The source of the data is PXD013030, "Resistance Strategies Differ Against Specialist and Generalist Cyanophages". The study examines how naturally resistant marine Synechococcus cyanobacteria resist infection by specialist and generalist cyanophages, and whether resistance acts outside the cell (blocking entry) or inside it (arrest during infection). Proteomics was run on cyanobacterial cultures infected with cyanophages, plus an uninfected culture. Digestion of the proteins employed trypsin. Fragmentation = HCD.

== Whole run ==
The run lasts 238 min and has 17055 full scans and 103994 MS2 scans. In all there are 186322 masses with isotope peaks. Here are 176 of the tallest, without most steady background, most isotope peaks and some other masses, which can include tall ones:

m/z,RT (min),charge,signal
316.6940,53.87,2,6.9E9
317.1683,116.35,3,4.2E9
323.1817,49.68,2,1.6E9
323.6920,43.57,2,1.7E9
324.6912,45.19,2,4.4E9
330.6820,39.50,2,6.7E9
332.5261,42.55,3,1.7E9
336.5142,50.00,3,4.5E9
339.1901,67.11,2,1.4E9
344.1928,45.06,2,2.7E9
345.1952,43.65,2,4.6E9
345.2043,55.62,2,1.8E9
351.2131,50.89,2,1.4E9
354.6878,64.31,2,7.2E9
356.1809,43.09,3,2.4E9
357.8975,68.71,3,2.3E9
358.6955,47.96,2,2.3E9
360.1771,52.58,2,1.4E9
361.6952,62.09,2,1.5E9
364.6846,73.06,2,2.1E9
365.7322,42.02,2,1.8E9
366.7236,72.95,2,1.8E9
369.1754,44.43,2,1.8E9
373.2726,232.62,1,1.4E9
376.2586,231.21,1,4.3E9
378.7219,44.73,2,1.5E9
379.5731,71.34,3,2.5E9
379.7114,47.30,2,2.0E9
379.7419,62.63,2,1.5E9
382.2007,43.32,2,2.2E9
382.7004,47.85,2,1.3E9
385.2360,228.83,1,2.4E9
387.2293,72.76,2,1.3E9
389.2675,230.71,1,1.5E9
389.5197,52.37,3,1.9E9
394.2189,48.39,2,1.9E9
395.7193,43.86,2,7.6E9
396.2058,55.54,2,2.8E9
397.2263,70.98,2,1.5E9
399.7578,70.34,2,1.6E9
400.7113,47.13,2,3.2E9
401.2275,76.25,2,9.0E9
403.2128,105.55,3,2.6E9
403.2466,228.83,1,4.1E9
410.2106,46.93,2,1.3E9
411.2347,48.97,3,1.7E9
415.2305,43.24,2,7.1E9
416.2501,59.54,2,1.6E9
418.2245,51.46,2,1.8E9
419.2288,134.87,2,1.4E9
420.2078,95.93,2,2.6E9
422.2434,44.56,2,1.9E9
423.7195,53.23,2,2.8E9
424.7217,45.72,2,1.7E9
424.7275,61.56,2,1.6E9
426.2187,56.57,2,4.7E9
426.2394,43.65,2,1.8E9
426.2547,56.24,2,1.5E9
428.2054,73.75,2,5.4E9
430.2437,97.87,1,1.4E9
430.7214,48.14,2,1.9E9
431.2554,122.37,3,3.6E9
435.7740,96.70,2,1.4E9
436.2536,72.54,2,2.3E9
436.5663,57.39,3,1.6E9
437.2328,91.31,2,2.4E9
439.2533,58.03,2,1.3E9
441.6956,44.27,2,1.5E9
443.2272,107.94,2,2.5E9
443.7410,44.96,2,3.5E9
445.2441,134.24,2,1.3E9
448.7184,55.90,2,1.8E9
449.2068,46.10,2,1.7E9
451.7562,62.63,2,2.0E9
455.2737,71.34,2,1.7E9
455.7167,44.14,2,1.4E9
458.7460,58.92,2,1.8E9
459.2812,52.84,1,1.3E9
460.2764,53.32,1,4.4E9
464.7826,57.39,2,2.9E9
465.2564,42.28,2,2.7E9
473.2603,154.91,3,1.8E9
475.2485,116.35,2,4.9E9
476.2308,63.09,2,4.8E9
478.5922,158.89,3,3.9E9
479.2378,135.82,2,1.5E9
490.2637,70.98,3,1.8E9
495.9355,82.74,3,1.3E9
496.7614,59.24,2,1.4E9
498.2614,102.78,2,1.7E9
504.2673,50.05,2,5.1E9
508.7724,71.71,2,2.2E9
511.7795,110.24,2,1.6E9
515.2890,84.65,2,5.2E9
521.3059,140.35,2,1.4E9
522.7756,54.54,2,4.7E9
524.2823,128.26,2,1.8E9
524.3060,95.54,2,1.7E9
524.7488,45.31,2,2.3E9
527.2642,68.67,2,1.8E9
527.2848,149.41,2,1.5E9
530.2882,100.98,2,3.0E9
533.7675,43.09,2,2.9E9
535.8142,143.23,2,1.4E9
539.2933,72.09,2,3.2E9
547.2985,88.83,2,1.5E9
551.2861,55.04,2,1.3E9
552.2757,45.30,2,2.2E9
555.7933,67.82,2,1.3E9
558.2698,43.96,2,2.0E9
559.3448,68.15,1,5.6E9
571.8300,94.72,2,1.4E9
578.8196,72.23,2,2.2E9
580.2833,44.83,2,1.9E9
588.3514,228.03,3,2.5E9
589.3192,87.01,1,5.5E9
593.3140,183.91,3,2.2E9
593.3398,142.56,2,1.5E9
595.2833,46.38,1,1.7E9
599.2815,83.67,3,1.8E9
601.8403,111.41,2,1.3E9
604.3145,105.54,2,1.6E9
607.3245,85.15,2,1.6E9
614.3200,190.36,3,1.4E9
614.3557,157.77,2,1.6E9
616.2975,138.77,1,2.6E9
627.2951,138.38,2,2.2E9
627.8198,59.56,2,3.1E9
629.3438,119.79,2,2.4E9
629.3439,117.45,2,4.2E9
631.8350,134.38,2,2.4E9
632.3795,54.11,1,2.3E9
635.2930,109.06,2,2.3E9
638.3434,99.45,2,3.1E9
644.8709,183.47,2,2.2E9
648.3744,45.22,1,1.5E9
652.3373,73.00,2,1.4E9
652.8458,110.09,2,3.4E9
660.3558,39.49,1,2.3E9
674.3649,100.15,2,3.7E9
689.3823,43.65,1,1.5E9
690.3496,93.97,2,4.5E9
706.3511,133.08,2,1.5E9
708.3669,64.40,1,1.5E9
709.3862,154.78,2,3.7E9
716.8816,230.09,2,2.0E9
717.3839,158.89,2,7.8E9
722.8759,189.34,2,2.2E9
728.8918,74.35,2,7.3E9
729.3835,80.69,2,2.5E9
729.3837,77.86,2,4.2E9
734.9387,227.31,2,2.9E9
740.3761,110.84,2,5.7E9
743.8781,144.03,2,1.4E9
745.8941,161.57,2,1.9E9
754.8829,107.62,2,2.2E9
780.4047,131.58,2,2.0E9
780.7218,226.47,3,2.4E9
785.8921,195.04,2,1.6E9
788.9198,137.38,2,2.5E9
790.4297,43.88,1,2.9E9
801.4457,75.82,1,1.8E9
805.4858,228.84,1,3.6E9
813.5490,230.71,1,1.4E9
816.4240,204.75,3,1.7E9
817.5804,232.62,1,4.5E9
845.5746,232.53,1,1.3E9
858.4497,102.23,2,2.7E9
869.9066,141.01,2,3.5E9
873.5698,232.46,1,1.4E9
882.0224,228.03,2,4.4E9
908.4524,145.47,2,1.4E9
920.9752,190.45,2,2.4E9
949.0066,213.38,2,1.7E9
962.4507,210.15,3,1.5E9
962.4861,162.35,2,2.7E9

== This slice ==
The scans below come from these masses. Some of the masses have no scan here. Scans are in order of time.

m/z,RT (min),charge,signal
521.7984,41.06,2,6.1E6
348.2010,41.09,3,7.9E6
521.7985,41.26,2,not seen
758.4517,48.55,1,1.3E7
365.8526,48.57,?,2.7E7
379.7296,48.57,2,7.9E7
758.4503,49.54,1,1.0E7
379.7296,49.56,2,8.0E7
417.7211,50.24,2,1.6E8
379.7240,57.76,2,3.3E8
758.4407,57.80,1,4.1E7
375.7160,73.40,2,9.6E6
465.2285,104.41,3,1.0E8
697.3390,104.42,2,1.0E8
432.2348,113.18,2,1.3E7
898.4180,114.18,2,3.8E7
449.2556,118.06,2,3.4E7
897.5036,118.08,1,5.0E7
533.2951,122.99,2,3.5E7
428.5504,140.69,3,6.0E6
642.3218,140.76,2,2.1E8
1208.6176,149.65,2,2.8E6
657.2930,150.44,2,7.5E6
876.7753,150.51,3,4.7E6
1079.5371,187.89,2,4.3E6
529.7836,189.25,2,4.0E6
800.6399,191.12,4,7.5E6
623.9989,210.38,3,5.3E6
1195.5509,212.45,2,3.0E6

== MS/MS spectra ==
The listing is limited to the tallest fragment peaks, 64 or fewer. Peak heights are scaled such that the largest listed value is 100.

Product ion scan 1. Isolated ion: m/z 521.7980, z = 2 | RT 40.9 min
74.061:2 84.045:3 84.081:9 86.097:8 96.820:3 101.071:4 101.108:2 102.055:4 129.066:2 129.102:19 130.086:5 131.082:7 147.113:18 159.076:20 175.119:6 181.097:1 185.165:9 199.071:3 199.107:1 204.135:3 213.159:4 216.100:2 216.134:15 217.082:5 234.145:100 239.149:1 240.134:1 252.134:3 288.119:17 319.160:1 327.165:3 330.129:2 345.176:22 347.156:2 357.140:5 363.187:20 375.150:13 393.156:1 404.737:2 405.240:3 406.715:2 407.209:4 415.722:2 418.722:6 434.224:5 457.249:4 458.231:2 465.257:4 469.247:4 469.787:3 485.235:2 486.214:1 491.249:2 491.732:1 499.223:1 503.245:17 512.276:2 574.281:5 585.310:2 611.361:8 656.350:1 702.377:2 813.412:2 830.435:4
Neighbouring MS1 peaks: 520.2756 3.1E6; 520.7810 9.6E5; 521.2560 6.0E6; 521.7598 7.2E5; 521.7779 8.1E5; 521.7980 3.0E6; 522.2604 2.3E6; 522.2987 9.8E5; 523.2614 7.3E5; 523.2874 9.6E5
Rank 1: IVQKPNSEK (confidence 0.98)
Labelled peaks: 147.113 is y1, 363.187 is y3, 574.281 is y5, 702.377 is y6, 830.435 is y7, 415.722 is y7++, 465.257 is y8++, 213.159 is b2, 129.102 is y1-H2O, 130.086 is y1-NH3, 345.176 is y3-H2O, 813.412 is y7-NH3, 406.715 is y7-H2O++, 407.209 is y7-NH3++, 185.165 is a2, 84.045 is imm. E-H2O, 84.081 is imm. K-NH3, 86.097 is imm. L/I, 101.071 is imm. Q, 101.108 is imm. K, 102.055 is imm. E

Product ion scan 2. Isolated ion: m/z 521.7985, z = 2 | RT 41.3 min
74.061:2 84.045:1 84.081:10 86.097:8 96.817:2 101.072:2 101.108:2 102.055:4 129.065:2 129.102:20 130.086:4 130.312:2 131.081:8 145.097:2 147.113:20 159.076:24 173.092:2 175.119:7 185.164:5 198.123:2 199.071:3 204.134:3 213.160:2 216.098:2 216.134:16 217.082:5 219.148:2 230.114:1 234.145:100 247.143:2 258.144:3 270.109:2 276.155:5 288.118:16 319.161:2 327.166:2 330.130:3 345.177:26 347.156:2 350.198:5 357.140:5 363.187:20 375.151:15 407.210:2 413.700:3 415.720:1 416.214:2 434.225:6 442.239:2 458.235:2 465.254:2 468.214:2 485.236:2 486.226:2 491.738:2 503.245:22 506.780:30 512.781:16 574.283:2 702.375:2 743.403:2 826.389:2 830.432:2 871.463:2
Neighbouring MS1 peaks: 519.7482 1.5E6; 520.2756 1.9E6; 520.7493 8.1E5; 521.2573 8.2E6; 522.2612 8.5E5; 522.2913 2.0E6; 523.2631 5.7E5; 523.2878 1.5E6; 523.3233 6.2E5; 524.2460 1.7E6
Same precursor as scan 1 and at about the same time. Recurring here: that scan's b2, y1, y3, y5, y6, y7, y7++ and y8++.
Rank 1: IVQKPNSEK (confidence 0.99)
Labelled peaks: 147.113 is y1, 276.155 is y2, 363.187 is y3, 574.283 is y5, 702.375 is y6, 830.432 is y7, 415.720 is y7++, 465.254 is y8++, 213.160 is b2, 129.102 is y1-H2O, 130.086 is y1-NH3, 258.144 is y2-H2O, 345.177 is y3-H2O, 230.114 is y4-H2O++, 407.210 is y7-NH3++, 185.164 is a2, 84.045 is imm. E-H2O, 84.081 is imm. K-NH3, 86.097 is imm. L/I, 101.072 is imm. Q, 101.108 is imm. K, 102.055 is imm. E

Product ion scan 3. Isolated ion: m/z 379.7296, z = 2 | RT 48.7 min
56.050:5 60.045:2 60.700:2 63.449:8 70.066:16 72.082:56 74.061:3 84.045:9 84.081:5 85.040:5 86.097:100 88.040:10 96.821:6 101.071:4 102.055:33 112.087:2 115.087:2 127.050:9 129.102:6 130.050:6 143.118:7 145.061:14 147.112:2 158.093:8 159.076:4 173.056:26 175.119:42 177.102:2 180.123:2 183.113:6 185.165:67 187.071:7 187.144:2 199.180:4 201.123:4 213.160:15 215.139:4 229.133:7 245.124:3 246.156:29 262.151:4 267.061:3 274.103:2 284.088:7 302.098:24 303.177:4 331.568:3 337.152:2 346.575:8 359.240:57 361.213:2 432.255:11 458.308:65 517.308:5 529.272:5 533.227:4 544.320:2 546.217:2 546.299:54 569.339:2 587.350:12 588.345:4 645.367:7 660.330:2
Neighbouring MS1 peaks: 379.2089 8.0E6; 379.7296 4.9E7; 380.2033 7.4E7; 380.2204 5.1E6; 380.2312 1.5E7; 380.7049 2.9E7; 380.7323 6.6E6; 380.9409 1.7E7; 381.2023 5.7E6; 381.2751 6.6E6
Rank 1: LVNAVSR (confidence 0.99)
Labelled peaks: 175.119 is y1, 262.151 is y2, 432.255 is y4, 546.299 is y5, 645.367 is y6, 213.160 is b2, 158.093 is y1-NH3, 245.124 is y2-NH3, 529.272 is y5-NH3, 185.165 is a2, 60.045 is imm. S, 72.082 is imm. V, 86.097 is imm. L/I, 112.087 is imm. R-NH3
Likely also present: DGEVIAR/2 at m/z 380.20, with 173.056 is b2, 246.156 is y2, 302.098 is b3, 359.240 is y3, 458.308 is y4, 587.350 is y5

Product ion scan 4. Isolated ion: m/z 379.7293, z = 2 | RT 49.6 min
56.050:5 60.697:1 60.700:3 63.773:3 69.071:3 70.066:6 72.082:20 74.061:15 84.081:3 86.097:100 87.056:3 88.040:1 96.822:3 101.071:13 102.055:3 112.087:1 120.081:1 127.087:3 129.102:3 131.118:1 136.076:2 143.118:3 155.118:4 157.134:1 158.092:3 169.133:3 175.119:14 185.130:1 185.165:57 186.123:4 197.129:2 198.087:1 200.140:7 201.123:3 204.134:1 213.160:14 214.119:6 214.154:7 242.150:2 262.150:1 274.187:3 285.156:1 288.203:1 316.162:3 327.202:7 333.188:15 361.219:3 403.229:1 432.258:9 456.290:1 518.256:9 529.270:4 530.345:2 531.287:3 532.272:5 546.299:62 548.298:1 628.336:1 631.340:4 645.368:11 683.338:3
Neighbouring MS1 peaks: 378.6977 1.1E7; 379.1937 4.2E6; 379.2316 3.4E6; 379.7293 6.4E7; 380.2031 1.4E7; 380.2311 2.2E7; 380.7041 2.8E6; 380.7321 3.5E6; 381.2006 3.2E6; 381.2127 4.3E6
Same precursor as scan 3. The peaks in common include that scan's b2, y1, y2, y4, y5 and y6.
Rank 1: LVNAVSR (confidence 0.99)
Labelled peaks: 175.119 is y1, 262.150 is y2, 361.219 is y3, 432.258 is y4, 546.299 is y5, 645.368 is y6, 213.160 is b2, 327.202 is b3, 158.092 is y1-NH3, 529.270 is y5-NH3, 628.336 is y6-NH3, 185.165 is a2, 186.123 is int(VN-CO), 214.119 is int(VN), 285.156 is int(VNA), 72.082 is imm. V, 86.097 is imm. L/I, 87.056 is imm. N, 112.087 is imm. R-NH3

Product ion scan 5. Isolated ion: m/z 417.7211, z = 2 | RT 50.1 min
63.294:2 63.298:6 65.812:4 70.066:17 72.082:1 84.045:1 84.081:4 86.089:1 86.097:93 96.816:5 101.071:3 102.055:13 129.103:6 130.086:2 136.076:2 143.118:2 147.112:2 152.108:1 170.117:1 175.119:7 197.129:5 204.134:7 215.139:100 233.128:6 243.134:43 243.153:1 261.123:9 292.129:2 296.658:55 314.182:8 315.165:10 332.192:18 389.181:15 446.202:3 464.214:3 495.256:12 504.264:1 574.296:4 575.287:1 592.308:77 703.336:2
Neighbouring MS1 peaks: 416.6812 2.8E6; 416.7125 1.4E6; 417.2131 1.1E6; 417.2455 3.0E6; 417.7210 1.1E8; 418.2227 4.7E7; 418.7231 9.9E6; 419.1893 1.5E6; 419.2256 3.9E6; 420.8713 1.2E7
Rank 1: LEPYQGK (confidence 0.99)
Labelled peaks: 147.112 is y1, 204.134 is y2, 332.192 is y3, 495.256 is y4, 592.308 is y5, 296.658 is y5++, 243.134 is b2, 129.103 is y1-H2O, 130.086 is y1-NH3, 314.182 is y3-H2O, 315.165 is y3-NH3, 575.287 is y5-NH3, 703.336 is y6-H2O, 215.139 is a2, 233.128 is int(PY-CO), 261.123 is int(PY), 292.129 is int(YQ), 389.181 is int(PYQ), 446.202 is int(PYQG), 70.066 is imm. P, 84.045 is imm. E-H2O, 84.081 is imm. K-NH3, 86.097 is imm. L/I, 101.071 is imm. Q, 102.055 is imm. E, 136.076 is imm. Y

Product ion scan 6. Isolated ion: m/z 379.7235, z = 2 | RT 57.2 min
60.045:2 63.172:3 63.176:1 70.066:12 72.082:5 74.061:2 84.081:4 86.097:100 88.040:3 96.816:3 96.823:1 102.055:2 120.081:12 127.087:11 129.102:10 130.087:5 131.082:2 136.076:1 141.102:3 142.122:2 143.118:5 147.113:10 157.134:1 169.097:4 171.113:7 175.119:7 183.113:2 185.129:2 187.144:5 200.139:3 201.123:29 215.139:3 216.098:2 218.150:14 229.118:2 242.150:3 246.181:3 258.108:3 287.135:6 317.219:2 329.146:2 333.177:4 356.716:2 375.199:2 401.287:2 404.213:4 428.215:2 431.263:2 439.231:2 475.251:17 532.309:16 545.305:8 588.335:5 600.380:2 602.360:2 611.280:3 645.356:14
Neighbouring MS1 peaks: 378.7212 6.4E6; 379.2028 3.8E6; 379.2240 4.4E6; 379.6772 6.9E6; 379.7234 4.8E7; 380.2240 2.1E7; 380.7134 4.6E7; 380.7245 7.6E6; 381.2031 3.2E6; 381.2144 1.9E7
Rank 1: LGIAADAK (confidence 0.99)
Labelled peaks: 147.113 is y1, 218.150 is y2, 333.177 is y3, 404.213 is y4, 475.251 is y5, 588.335 is y6, 645.356 is y7, 171.113 is b2, 129.102 is y1-H2O, 130.087 is y1-NH3, 200.139 is y2-H2O, 201.123 is y2-NH3, 143.118 is a2, 157.134 is int(IA-CO), 185.129 is int(IA), 242.150 is int(GIA), 258.108 is int(AAD), 329.146 is int(AADA), 84.081 is imm. K-NH3, 86.097 is imm. L/I, 88.040 is imm. D

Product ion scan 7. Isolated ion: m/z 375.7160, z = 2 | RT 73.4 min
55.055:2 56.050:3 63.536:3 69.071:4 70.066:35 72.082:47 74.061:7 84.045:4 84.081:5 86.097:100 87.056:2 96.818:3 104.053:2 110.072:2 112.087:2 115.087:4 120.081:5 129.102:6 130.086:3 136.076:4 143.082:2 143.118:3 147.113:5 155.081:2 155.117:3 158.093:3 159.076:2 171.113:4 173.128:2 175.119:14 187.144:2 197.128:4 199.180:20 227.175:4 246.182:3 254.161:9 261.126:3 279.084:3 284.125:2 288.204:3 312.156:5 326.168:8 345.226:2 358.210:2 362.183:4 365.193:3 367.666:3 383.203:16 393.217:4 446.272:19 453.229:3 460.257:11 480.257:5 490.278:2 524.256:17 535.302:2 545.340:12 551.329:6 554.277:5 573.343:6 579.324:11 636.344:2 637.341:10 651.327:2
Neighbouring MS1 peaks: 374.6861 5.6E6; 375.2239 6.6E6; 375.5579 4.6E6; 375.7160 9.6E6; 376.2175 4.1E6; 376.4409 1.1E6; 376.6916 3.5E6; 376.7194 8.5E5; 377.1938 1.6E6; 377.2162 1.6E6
Rank 1: KAAAYAR (confidence 0.85); none of these (confidence 0.15)
Labelled peaks: 175.119 is y1, 480.257 is y4, 158.093 is y1-NH3, 84.081 is imm. K-NH3, 112.087 is imm. R-NH3, 136.076 is imm. Y

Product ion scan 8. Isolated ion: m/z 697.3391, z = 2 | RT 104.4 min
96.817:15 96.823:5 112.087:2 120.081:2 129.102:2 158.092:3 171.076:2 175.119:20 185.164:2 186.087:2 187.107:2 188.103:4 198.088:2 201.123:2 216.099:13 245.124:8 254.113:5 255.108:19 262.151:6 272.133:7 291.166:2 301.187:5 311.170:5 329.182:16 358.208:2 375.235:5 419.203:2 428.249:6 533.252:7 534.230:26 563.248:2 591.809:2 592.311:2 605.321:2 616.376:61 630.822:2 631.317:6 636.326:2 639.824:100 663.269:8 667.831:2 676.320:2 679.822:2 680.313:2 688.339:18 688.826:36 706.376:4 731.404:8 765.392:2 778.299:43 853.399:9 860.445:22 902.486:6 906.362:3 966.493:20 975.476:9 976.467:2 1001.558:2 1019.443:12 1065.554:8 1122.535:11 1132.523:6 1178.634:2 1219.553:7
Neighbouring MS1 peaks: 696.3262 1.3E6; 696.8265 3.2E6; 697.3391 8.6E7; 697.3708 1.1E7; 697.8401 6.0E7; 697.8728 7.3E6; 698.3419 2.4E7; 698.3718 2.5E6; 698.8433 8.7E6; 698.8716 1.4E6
Rank 1: DRFDEDGALISR (confidence 0.99)
Labelled peaks: 175.119 is y1, 262.151 is y2, 375.235 is y3, 616.376 is y6, 731.404 is y7, 860.445 is y8, 975.476 is y9, 1122.535 is y10, 639.824 is y11++, 272.133 is b2, 419.203 is b3, 534.230 is b4, 663.269 is b5, 778.299 is b6, 906.362 is b8, 1019.443 is b9, 1132.523 is b10, 1219.553 is b11, 158.092 is y1-NH3, 245.124 is y2-NH3, 358.208 is y3-NH3, 630.822 is y11-H2O++, 631.317 is y11-NH3++, 255.108 is b2-NH3, 688.339 is parent-H2O++, 688.826 is parent-NH3++, 201.123 is int(IS), 112.087 is imm. R-NH3, 120.081 is imm. F
Likely also present: NTLVIM[+15.9949]TSNIGSK/2 at m/z 697.37, with 216.099 is b2, 291.166 is y3, 329.182 is b3, 428.249 is b4, 605.321 is y6, 706.376 is y7, 966.493 is y9, 1065.554 is y10

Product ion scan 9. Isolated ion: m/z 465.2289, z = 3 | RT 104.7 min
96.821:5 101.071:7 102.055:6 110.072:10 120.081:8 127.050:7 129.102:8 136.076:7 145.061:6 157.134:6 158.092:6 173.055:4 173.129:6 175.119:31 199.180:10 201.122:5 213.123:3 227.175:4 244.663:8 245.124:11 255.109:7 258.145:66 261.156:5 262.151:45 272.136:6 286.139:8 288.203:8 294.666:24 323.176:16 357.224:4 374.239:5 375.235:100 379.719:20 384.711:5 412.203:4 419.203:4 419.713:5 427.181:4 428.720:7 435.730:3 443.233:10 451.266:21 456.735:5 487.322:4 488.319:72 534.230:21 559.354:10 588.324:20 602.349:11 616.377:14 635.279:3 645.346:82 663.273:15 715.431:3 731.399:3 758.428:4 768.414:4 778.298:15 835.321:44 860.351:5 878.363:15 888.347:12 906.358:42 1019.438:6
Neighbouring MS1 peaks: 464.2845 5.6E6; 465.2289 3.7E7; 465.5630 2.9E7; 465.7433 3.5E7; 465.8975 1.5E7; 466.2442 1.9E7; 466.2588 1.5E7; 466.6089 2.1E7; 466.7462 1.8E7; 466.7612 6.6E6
Same neutral mass as scan 8, in a different charge state and at about the same time. The peaks in common include scan 8's b6, b8, b9, y1, y2, y3, y6 and y7.
Rank 1: DRFDEDGALISR (confidence 0.99)
Labelled peaks: 175.119 is y1, 262.151 is y2, 375.235 is y3, 488.319 is y4, 244.663 is y4++, 559.354 is y5, 616.377 is y6, 731.399 is y7, 272.136 is b2, 419.203 is b3, 534.230 is b4, 663.273 is b5, 778.298 is b6, 835.321 is b7, 906.358 is b8, 1019.438 is b9, 158.092 is y1-NH3, 245.124 is y2-NH3, 357.224 is y3-H2O, 255.109 is b2-NH3, 888.347 is b8-H2O, 635.279 is a5, 878.363 is a8, 145.061 is int(DG-CO), 173.055 is int(DG), 173.129 is int(IS-CO), 199.180 is int(LI-CO), 201.122 is int(IS), 227.175 is int(LI), 102.055 is imm. E, 120.081 is imm. F

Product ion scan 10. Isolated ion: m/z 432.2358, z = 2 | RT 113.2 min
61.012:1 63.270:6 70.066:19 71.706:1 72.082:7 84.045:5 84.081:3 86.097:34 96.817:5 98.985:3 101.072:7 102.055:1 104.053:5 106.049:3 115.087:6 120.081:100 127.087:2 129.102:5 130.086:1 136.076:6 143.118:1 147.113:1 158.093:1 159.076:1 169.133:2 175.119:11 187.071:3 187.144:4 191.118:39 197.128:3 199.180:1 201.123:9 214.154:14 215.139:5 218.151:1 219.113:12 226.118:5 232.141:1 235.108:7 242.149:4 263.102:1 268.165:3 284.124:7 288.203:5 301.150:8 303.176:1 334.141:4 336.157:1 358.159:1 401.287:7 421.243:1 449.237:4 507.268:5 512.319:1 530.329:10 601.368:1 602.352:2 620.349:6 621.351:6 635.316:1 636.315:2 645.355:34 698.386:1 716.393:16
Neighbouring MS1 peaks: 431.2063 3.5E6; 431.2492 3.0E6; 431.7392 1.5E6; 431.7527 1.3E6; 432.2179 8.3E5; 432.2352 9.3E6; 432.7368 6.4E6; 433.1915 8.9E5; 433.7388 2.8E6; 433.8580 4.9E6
Rank 1: FADELLR (confidence 0.99)
Labelled peaks: 175.119 is y1, 288.203 is y2, 401.287 is y3, 530.329 is y4, 645.355 is y5, 716.393 is y6, 219.113 is b2, 334.141 is b3, 158.093 is y1-NH3, 512.319 is y4-H2O, 698.386 is y6-H2O, 191.118 is a2, 159.076 is int(AD-CO), 187.071 is int(AD), 358.159 is int(DEL), 84.045 is imm. E-H2O, 86.097 is imm. L/I, 102.055 is imm. E, 120.081 is imm. F

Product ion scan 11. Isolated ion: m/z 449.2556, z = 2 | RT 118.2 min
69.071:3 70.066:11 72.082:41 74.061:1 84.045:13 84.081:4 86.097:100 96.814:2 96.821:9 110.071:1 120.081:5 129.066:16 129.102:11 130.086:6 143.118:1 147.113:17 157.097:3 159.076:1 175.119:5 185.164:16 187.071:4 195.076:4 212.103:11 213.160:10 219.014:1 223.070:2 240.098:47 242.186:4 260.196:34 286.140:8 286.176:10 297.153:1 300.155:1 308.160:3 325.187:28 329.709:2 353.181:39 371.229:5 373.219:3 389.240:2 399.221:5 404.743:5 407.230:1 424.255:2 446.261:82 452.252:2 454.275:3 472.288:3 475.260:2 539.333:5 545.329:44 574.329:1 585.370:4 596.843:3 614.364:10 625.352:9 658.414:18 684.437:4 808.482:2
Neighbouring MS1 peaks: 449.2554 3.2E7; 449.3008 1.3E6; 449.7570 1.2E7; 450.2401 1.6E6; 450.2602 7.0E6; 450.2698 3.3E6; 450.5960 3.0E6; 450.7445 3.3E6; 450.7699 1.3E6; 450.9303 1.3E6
Rank 1: [-17.0265]-QQIVGELK (confidence 0.99)
Labelled peaks: 147.113 is y1, 260.196 is y2, 389.240 is y3, 446.261 is y4, 545.329 is y5, 658.414 is y6, 329.709 is y6++, 240.098 is b2, 353.181 is b3, 452.252 is b4, 129.102 is y1-H2O, 130.086 is y1-NH3, 242.186 is y2-H2O, 371.229 is y3-H2O, 223.070 is b2-NH3, 84.045 is a1, 212.103 is a2, 325.187 is a3, 424.255 is a4, 157.097 is int(VG), 159.076 is int(GE-CO), 185.164 is int(IV-CO), 187.071 is int(GE), 213.160 is int(IV), 286.140 is int(VGE), 300.155 is int(GEL), 399.221 is int(IVGE), 72.082 is imm. V, 84.081 is imm. K-NH3, 86.097 is imm. L/I

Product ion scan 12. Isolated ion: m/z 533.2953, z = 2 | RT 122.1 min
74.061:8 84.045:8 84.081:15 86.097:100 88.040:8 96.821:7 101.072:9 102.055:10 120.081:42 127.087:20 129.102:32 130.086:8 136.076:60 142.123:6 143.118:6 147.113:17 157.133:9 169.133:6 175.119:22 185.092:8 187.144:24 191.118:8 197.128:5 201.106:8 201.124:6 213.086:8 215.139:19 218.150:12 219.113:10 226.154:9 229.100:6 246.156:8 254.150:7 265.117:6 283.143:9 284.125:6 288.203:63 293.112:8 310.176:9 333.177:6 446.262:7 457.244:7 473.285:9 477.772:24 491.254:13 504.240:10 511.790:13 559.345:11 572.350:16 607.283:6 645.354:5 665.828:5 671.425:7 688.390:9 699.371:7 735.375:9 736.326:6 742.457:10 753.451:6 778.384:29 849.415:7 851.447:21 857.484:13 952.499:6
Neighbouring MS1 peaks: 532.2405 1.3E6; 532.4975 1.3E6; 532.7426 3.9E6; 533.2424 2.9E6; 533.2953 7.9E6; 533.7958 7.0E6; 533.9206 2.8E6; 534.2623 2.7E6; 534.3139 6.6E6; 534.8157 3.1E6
Rank 1: LTYEIIDAK (confidence 0.99)
Labelled peaks: 147.113 is y1, 218.150 is y2, 333.177 is y3, 446.262 is y4, 559.345 is y5, 688.390 is y6, 851.447 is y7, 952.499 is y8, 215.139 is b2, 129.102 is y1-H2O, 130.086 is y1-NH3, 201.124 is y2-NH3, 197.128 is b2-H2O, 187.144 is a2, 74.061 is imm. T, 84.045 is imm. E-H2O, 84.081 is imm. K-NH3, 86.097 is imm. L/I, 88.040 is imm. D, 102.055 is imm. E, 136.076 is imm. Y

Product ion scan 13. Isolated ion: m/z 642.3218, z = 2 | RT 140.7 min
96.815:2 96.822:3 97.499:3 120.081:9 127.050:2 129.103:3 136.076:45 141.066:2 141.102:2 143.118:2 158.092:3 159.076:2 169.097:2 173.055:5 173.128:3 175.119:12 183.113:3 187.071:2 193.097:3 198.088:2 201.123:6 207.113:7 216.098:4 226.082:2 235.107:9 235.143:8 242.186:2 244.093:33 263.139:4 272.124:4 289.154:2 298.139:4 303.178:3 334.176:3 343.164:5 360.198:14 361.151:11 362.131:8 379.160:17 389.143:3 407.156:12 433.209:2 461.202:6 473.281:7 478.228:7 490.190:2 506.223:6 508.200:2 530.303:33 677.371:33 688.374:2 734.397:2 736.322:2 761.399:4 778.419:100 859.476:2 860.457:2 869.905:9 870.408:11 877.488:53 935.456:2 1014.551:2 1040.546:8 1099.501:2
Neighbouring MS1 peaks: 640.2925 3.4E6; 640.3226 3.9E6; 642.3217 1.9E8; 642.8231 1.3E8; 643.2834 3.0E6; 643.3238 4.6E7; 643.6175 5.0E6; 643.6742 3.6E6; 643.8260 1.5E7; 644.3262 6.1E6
Rank 1: GDAYVTFGLGQR (confidence 0.99)
Labelled peaks: 175.119 is y1, 303.178 is y2, 360.198 is y3, 473.281 is y4, 530.303 is y5, 677.371 is y6, 778.419 is y7, 877.488 is y8, 1040.546 is y9, 173.055 is b2, 244.093 is b3, 407.156 is b4, 506.223 is b5, 158.092 is y1-NH3, 761.399 is y7-NH3, 859.476 is y8-H2O, 860.457 is y8-NH3, 226.082 is b3-H2O, 389.143 is b4-H2O, 736.322 is b7-H2O, 216.098 is a3, 379.160 is a4, 478.228 is a5, 159.076 is int(DA-CO), 173.128 is int(VT-CO), 183.113 is int(VT-H2O), 187.071 is int(DA), 201.123 is int(VT), 207.113 is int(AY-CO), 235.107 is int(AY), 235.143 is int(YV-CO), 263.139 is int(YV), 334.176 is int(AYV), 120.081 is imm. F, 136.076 is imm. Y

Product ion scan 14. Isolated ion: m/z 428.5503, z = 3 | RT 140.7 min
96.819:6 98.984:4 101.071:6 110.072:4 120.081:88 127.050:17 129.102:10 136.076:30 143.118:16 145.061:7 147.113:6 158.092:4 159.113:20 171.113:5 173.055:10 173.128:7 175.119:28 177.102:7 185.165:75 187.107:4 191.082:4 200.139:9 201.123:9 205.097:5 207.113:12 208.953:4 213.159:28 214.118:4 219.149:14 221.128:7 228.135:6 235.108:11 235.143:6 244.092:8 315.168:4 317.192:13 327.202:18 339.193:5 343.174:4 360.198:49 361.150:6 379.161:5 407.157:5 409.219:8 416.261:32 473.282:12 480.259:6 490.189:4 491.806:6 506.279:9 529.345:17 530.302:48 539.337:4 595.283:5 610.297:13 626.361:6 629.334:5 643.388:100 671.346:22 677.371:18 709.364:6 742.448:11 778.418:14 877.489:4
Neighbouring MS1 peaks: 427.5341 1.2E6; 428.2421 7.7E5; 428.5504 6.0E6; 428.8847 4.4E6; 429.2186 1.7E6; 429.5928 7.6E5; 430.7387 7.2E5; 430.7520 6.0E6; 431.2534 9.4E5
Same neutral mass as scan 13, at another charge and at about the same time. Recurring here: scan 13's b4, y1, y3, y4, y5, y6, y7 and y8.
Rank 1: GDAYVTFGLGQR (confidence 0.99)
Labelled peaks: 175.119 is y1, 360.198 is y3, 473.282 is y4, 530.302 is y5, 677.371 is y6, 339.193 is y6++, 778.418 is y7, 877.489 is y8, 173.055 is b2, 244.092 is b3, 407.157 is b4, 158.092 is y1-NH3, 343.174 is y3-NH3, 145.061 is a2, 379.161 is a4, 228.135 is int(GLG), 101.071 is imm. Q, 120.081 is imm. F, 136.076 is imm. Y

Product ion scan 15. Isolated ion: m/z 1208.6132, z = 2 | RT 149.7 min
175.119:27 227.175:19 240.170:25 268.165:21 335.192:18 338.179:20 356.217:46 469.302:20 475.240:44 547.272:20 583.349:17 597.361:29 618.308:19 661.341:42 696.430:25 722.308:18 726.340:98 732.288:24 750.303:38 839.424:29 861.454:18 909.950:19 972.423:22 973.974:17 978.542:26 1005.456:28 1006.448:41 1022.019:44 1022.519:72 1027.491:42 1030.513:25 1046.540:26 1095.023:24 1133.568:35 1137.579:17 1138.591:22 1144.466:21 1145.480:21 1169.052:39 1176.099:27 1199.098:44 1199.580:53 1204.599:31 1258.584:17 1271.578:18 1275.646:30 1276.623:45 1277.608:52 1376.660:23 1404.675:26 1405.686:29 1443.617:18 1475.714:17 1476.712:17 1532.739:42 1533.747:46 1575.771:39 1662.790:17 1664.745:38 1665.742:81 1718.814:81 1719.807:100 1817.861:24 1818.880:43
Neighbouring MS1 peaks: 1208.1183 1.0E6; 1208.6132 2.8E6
Rank 1: IIELQVGEGAEAASGQTVSVHYR at M+2 (confidence 0.50); IIELQ[+0.9840]VGEGAEAASGQTVSVHYR at M+1 (confidence 0.40)
The 1 Da shift has two readings: isotope or deamidation.
Labelled peaks for the first candidate: 175.119 is y1, 338.179 is y2, 475.240 is y3, 661.341 is y5, 861.454 is y7, 1046.540 is y9, 1133.568 is y10, 1204.599 is y11, 1275.646 is y12, 1404.675 is y13, 1475.714 is y14, 1532.739 is y15, 1718.814 is y17, 1817.861 is y18, 227.175 is b2, 356.217 is b3, 469.302 is b4, 597.361 is b5, 696.430 is b6, 1030.513 is b21-NH3++, 1199.098 is parent-NH3++, 1405.686 is y13 13C, 1476.712 is y14 13C, 1533.747 is y15 13C, 1719.807 is y17 13C

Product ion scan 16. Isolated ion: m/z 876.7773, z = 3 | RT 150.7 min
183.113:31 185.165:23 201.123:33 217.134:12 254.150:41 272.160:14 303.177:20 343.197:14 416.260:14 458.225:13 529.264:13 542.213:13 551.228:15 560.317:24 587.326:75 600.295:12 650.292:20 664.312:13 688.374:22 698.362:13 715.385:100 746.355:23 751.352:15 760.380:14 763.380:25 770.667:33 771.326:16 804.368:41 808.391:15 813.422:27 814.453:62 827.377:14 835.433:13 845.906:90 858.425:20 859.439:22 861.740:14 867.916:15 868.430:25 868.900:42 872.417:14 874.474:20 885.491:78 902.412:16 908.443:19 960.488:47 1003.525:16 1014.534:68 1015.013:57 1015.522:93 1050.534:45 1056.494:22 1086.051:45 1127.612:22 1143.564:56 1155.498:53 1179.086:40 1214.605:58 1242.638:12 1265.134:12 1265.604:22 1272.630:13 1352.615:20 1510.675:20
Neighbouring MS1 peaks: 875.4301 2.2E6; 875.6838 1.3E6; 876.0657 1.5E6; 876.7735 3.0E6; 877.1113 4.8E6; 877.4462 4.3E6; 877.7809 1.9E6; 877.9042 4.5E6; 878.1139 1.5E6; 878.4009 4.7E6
Rank 1: VTAADAAGRFPSQNDLEAVQGNIQR (confidence 0.99)
Labelled peaks: 303.177 is y2, 416.260 is y3, 587.326 is y5, 715.385 is y6, 814.453 is y7, 885.491 is y8, 1014.534 is y9, 1127.612 is y10, 1242.638 is y11, 908.443 is y16++, 1015.013 is y18++, 1050.534 is y19++, 1086.051 is y20++, 1143.564 is y21++, 1179.086 is y22++, 1214.605 is y23++, 1265.134 is y24++, 201.123 is b2, 272.160 is b3, 343.197 is b4, 458.225 is b5, 529.264 is b6, 600.295 is b7, 813.422 is b9, 960.488 is b10, 1272.630 is b13, 751.352 is b15++, 872.417 is b17++, 698.362 is y6-NH3, 183.113 is b2-H2O, 254.150 is b3-H2O, 1015.522 is y18++ 13C

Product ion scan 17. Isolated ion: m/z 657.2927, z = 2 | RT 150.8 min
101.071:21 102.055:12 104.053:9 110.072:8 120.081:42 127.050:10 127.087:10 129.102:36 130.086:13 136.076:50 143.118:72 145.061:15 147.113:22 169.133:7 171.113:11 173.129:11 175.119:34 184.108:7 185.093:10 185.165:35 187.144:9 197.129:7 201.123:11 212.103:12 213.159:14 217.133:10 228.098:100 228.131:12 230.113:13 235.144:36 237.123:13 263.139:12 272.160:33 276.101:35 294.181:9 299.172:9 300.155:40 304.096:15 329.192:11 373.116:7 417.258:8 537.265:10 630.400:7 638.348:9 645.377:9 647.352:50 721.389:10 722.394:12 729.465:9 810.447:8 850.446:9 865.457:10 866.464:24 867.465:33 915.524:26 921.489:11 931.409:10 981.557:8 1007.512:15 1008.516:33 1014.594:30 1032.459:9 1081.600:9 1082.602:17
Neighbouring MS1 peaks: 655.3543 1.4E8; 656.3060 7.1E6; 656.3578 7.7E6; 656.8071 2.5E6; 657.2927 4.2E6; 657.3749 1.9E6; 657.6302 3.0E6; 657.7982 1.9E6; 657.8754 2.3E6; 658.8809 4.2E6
Rank 1: no peptide assigned

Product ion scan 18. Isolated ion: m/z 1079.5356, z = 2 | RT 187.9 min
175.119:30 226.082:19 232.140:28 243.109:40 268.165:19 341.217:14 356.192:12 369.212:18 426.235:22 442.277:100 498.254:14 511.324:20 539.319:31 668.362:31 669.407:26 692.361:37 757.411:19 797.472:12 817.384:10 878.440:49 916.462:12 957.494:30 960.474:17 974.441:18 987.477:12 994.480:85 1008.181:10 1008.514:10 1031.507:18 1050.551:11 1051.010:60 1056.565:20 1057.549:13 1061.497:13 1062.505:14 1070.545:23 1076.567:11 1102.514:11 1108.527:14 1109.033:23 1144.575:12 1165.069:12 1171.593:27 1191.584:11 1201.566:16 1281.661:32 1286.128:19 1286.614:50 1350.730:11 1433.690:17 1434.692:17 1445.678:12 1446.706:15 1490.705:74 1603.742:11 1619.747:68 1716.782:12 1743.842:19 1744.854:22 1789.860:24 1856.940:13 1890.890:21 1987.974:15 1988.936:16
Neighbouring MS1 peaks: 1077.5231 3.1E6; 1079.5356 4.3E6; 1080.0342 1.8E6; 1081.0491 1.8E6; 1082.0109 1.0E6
Rank 1: [+57.0215]-LPTGIEGFDDVC[+57.0215]QGGLPIGR (confidence 0.70); none of these (confidence 0.30)
Labelled peaks: 175.119 is y1, 232.140 is y2, 442.277 is y4, 669.407 is y7, 797.472 is y8, 957.494 is y9, 1056.565 is y10, 1171.593 is y11, 1286.614 is y12, 1433.690 is y13, 1490.705 is y14, 1619.747 is y15, 1789.860 is y17, 1890.890 is y18, 1987.974 is y19, 994.480 is y19++, 268.165 is b2, 369.212 is b3, 426.235 is b4, 539.319 is b5, 668.362 is b6, 987.477 is b9, 1102.514 is b10, 1201.566 is b11, 1716.782 is b16, 341.217 is a3, 511.324 is a5, 243.109 is int(QGG), 356.192 is int(QGGL), 498.254 is int(PTGIE), 1434.692 is y13 13C

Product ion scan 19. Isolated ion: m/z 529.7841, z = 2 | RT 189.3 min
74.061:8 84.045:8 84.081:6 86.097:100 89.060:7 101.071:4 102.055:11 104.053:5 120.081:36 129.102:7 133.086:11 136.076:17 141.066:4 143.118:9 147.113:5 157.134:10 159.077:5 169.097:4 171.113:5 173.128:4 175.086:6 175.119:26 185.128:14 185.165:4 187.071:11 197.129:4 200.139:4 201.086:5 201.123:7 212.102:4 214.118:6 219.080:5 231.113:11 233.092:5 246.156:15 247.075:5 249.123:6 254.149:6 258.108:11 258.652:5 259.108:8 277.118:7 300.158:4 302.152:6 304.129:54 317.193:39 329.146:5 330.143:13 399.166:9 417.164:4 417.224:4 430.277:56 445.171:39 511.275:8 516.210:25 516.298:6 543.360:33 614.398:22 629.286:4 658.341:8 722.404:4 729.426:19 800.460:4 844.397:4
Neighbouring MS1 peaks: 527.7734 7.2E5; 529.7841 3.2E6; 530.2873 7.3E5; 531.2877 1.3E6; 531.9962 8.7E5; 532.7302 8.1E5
Rank 1: [-17.0265]-QFADALLAAR (confidence 0.99)
Labelled peaks: 175.119 is y1, 246.156 is y2, 317.193 is y3, 430.277 is y4, 543.360 is y5, 614.398 is y6, 729.426 is y7, 800.460 is y8, 259.108 is b2, 330.143 is b3, 445.171 is b4, 516.210 is b5, 629.286 is b6, 84.045 is a1, 231.113 is a2, 302.152 is a3, 157.134 is int(AL-CO), 159.077 is int(AD-CO), 185.128 is int(AL), 187.071 is int(AD), 258.108 is int(ADA), 86.097 is imm. L/I, 101.071 is imm. Q, 120.081 is imm. F

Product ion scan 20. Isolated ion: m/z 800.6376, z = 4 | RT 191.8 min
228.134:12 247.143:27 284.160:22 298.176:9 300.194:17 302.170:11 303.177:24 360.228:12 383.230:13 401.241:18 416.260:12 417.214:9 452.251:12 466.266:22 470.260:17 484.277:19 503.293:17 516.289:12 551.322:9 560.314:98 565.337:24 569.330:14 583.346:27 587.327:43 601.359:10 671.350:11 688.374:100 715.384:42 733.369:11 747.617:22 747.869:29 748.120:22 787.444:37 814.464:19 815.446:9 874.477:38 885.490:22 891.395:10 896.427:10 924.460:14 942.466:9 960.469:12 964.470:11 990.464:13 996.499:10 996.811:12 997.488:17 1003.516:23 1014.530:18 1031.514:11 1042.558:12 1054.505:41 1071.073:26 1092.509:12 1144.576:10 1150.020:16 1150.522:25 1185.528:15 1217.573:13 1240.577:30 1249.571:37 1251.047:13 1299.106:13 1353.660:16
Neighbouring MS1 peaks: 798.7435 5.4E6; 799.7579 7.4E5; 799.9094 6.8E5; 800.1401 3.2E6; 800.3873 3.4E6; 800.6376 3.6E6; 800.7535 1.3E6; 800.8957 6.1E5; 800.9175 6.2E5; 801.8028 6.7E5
Rank 1: not identified

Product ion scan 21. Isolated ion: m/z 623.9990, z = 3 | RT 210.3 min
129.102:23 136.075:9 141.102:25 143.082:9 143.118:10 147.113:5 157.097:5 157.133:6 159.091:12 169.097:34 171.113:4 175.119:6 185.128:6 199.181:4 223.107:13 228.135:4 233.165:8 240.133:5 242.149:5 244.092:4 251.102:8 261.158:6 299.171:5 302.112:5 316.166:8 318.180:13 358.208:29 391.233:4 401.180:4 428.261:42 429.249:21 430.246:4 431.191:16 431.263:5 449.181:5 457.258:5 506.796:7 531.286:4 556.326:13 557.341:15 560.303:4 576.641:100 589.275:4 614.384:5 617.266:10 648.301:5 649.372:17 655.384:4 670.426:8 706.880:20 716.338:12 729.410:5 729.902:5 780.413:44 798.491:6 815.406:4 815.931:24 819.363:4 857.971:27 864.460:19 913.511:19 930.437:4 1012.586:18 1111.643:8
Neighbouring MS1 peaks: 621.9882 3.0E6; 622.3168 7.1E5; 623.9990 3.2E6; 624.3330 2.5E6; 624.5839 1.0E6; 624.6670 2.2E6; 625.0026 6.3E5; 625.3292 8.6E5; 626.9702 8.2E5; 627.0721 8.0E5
Rank 1: AAPAFDWVVDQLKAPGGK (confidence 0.99)
Labelled peaks: 147.113 is y1, 261.158 is y3, 358.208 is y4, 429.249 is y5, 557.341 is y6, 670.426 is y7, 798.491 is y8, 913.511 is y9, 457.258 is y9++, 1012.586 is y10, 506.796 is y10++, 1111.643 is y11, 556.326 is y11++, 649.372 is y12++, 706.880 is y13++, 780.413 is y14++, 815.931 is y15++, 864.460 is y16++, 576.641 is y16+++, 143.082 is b2, 240.133 is b3, 129.102 is y1-H2O, 391.233 is y8-NH3++, 316.166 is int(PAF), 401.180 is int(DWV), 431.191 is int(PAFD), 449.181 is int(FDW), 716.338 is int(PAFDWV), 159.091 is imm. W

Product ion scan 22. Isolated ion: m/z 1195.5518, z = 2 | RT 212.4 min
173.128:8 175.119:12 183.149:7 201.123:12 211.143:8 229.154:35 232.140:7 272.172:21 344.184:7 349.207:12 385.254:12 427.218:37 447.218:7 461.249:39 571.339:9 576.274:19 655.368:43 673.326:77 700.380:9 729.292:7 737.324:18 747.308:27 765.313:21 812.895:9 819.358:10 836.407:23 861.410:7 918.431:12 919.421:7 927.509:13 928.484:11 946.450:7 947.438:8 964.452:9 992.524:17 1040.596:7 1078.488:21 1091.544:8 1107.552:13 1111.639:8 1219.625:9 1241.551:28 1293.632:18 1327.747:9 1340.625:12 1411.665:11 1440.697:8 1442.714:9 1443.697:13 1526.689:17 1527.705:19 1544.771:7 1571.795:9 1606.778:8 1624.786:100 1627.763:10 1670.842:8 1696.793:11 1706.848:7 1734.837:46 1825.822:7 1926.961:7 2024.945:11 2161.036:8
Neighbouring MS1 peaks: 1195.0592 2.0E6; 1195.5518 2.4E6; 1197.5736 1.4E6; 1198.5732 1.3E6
Rank 1: FESGTGWPSFWDGVSSEAITTK at M+1 (confidence 0.90)
Labelled peaks: 349.207 is y3, 992.524 is y10, 1107.552 is y11, 1293.632 is y12, 1440.697 is y13, 1624.786 is y15, 812.895 is y15++, 765.313 is b7, 1606.778 is y15-H2O, 747.308 is b7-H2O, 737.324 is a7

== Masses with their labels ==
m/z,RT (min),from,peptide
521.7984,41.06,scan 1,IVQKPNSEK
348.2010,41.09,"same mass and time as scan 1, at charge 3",IVQKPNSEK
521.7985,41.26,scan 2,IVQKPNSEK
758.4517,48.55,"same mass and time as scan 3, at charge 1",LVNAVSR
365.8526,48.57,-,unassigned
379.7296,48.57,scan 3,LVNAVSR
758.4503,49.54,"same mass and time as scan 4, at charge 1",LVNAVSR
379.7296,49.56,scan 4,LVNAVSR
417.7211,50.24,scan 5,LEPYQGK
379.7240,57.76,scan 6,LGIAADAK
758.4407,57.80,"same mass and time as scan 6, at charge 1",LGIAADAK
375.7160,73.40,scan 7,KAAAYAR
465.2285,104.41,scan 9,DRFDEDGALISR
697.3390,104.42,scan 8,DRFDEDGALISR
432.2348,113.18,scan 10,FADELLR
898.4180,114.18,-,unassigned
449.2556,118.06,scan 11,[-17.0265]-QQIVGELK
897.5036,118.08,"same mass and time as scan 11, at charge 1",[-17.0265]-QQIVGELK
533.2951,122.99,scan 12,LTYEIIDAK
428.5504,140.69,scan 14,GDAYVTFGLGQR
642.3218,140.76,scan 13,GDAYVTFGLGQR
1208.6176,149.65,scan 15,IIELQVGEGAEAASGQTVSVHYR at M+2 (uncertain)
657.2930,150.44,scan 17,unassigned
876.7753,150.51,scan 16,VTAADAAGRFPSQNDLEAVQGNIQR
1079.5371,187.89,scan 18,[+57.0215]-LPTGIEGFDDVC[+57.0215]QGGLPIGR (uncertain)
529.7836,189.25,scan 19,[-17.0265]-QFADALLAAR
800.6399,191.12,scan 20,unassigned
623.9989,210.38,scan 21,AAPAFDWVVDQLKAPGGK
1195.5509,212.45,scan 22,FESGTGWPSFWDGVSSEAITTK at M+1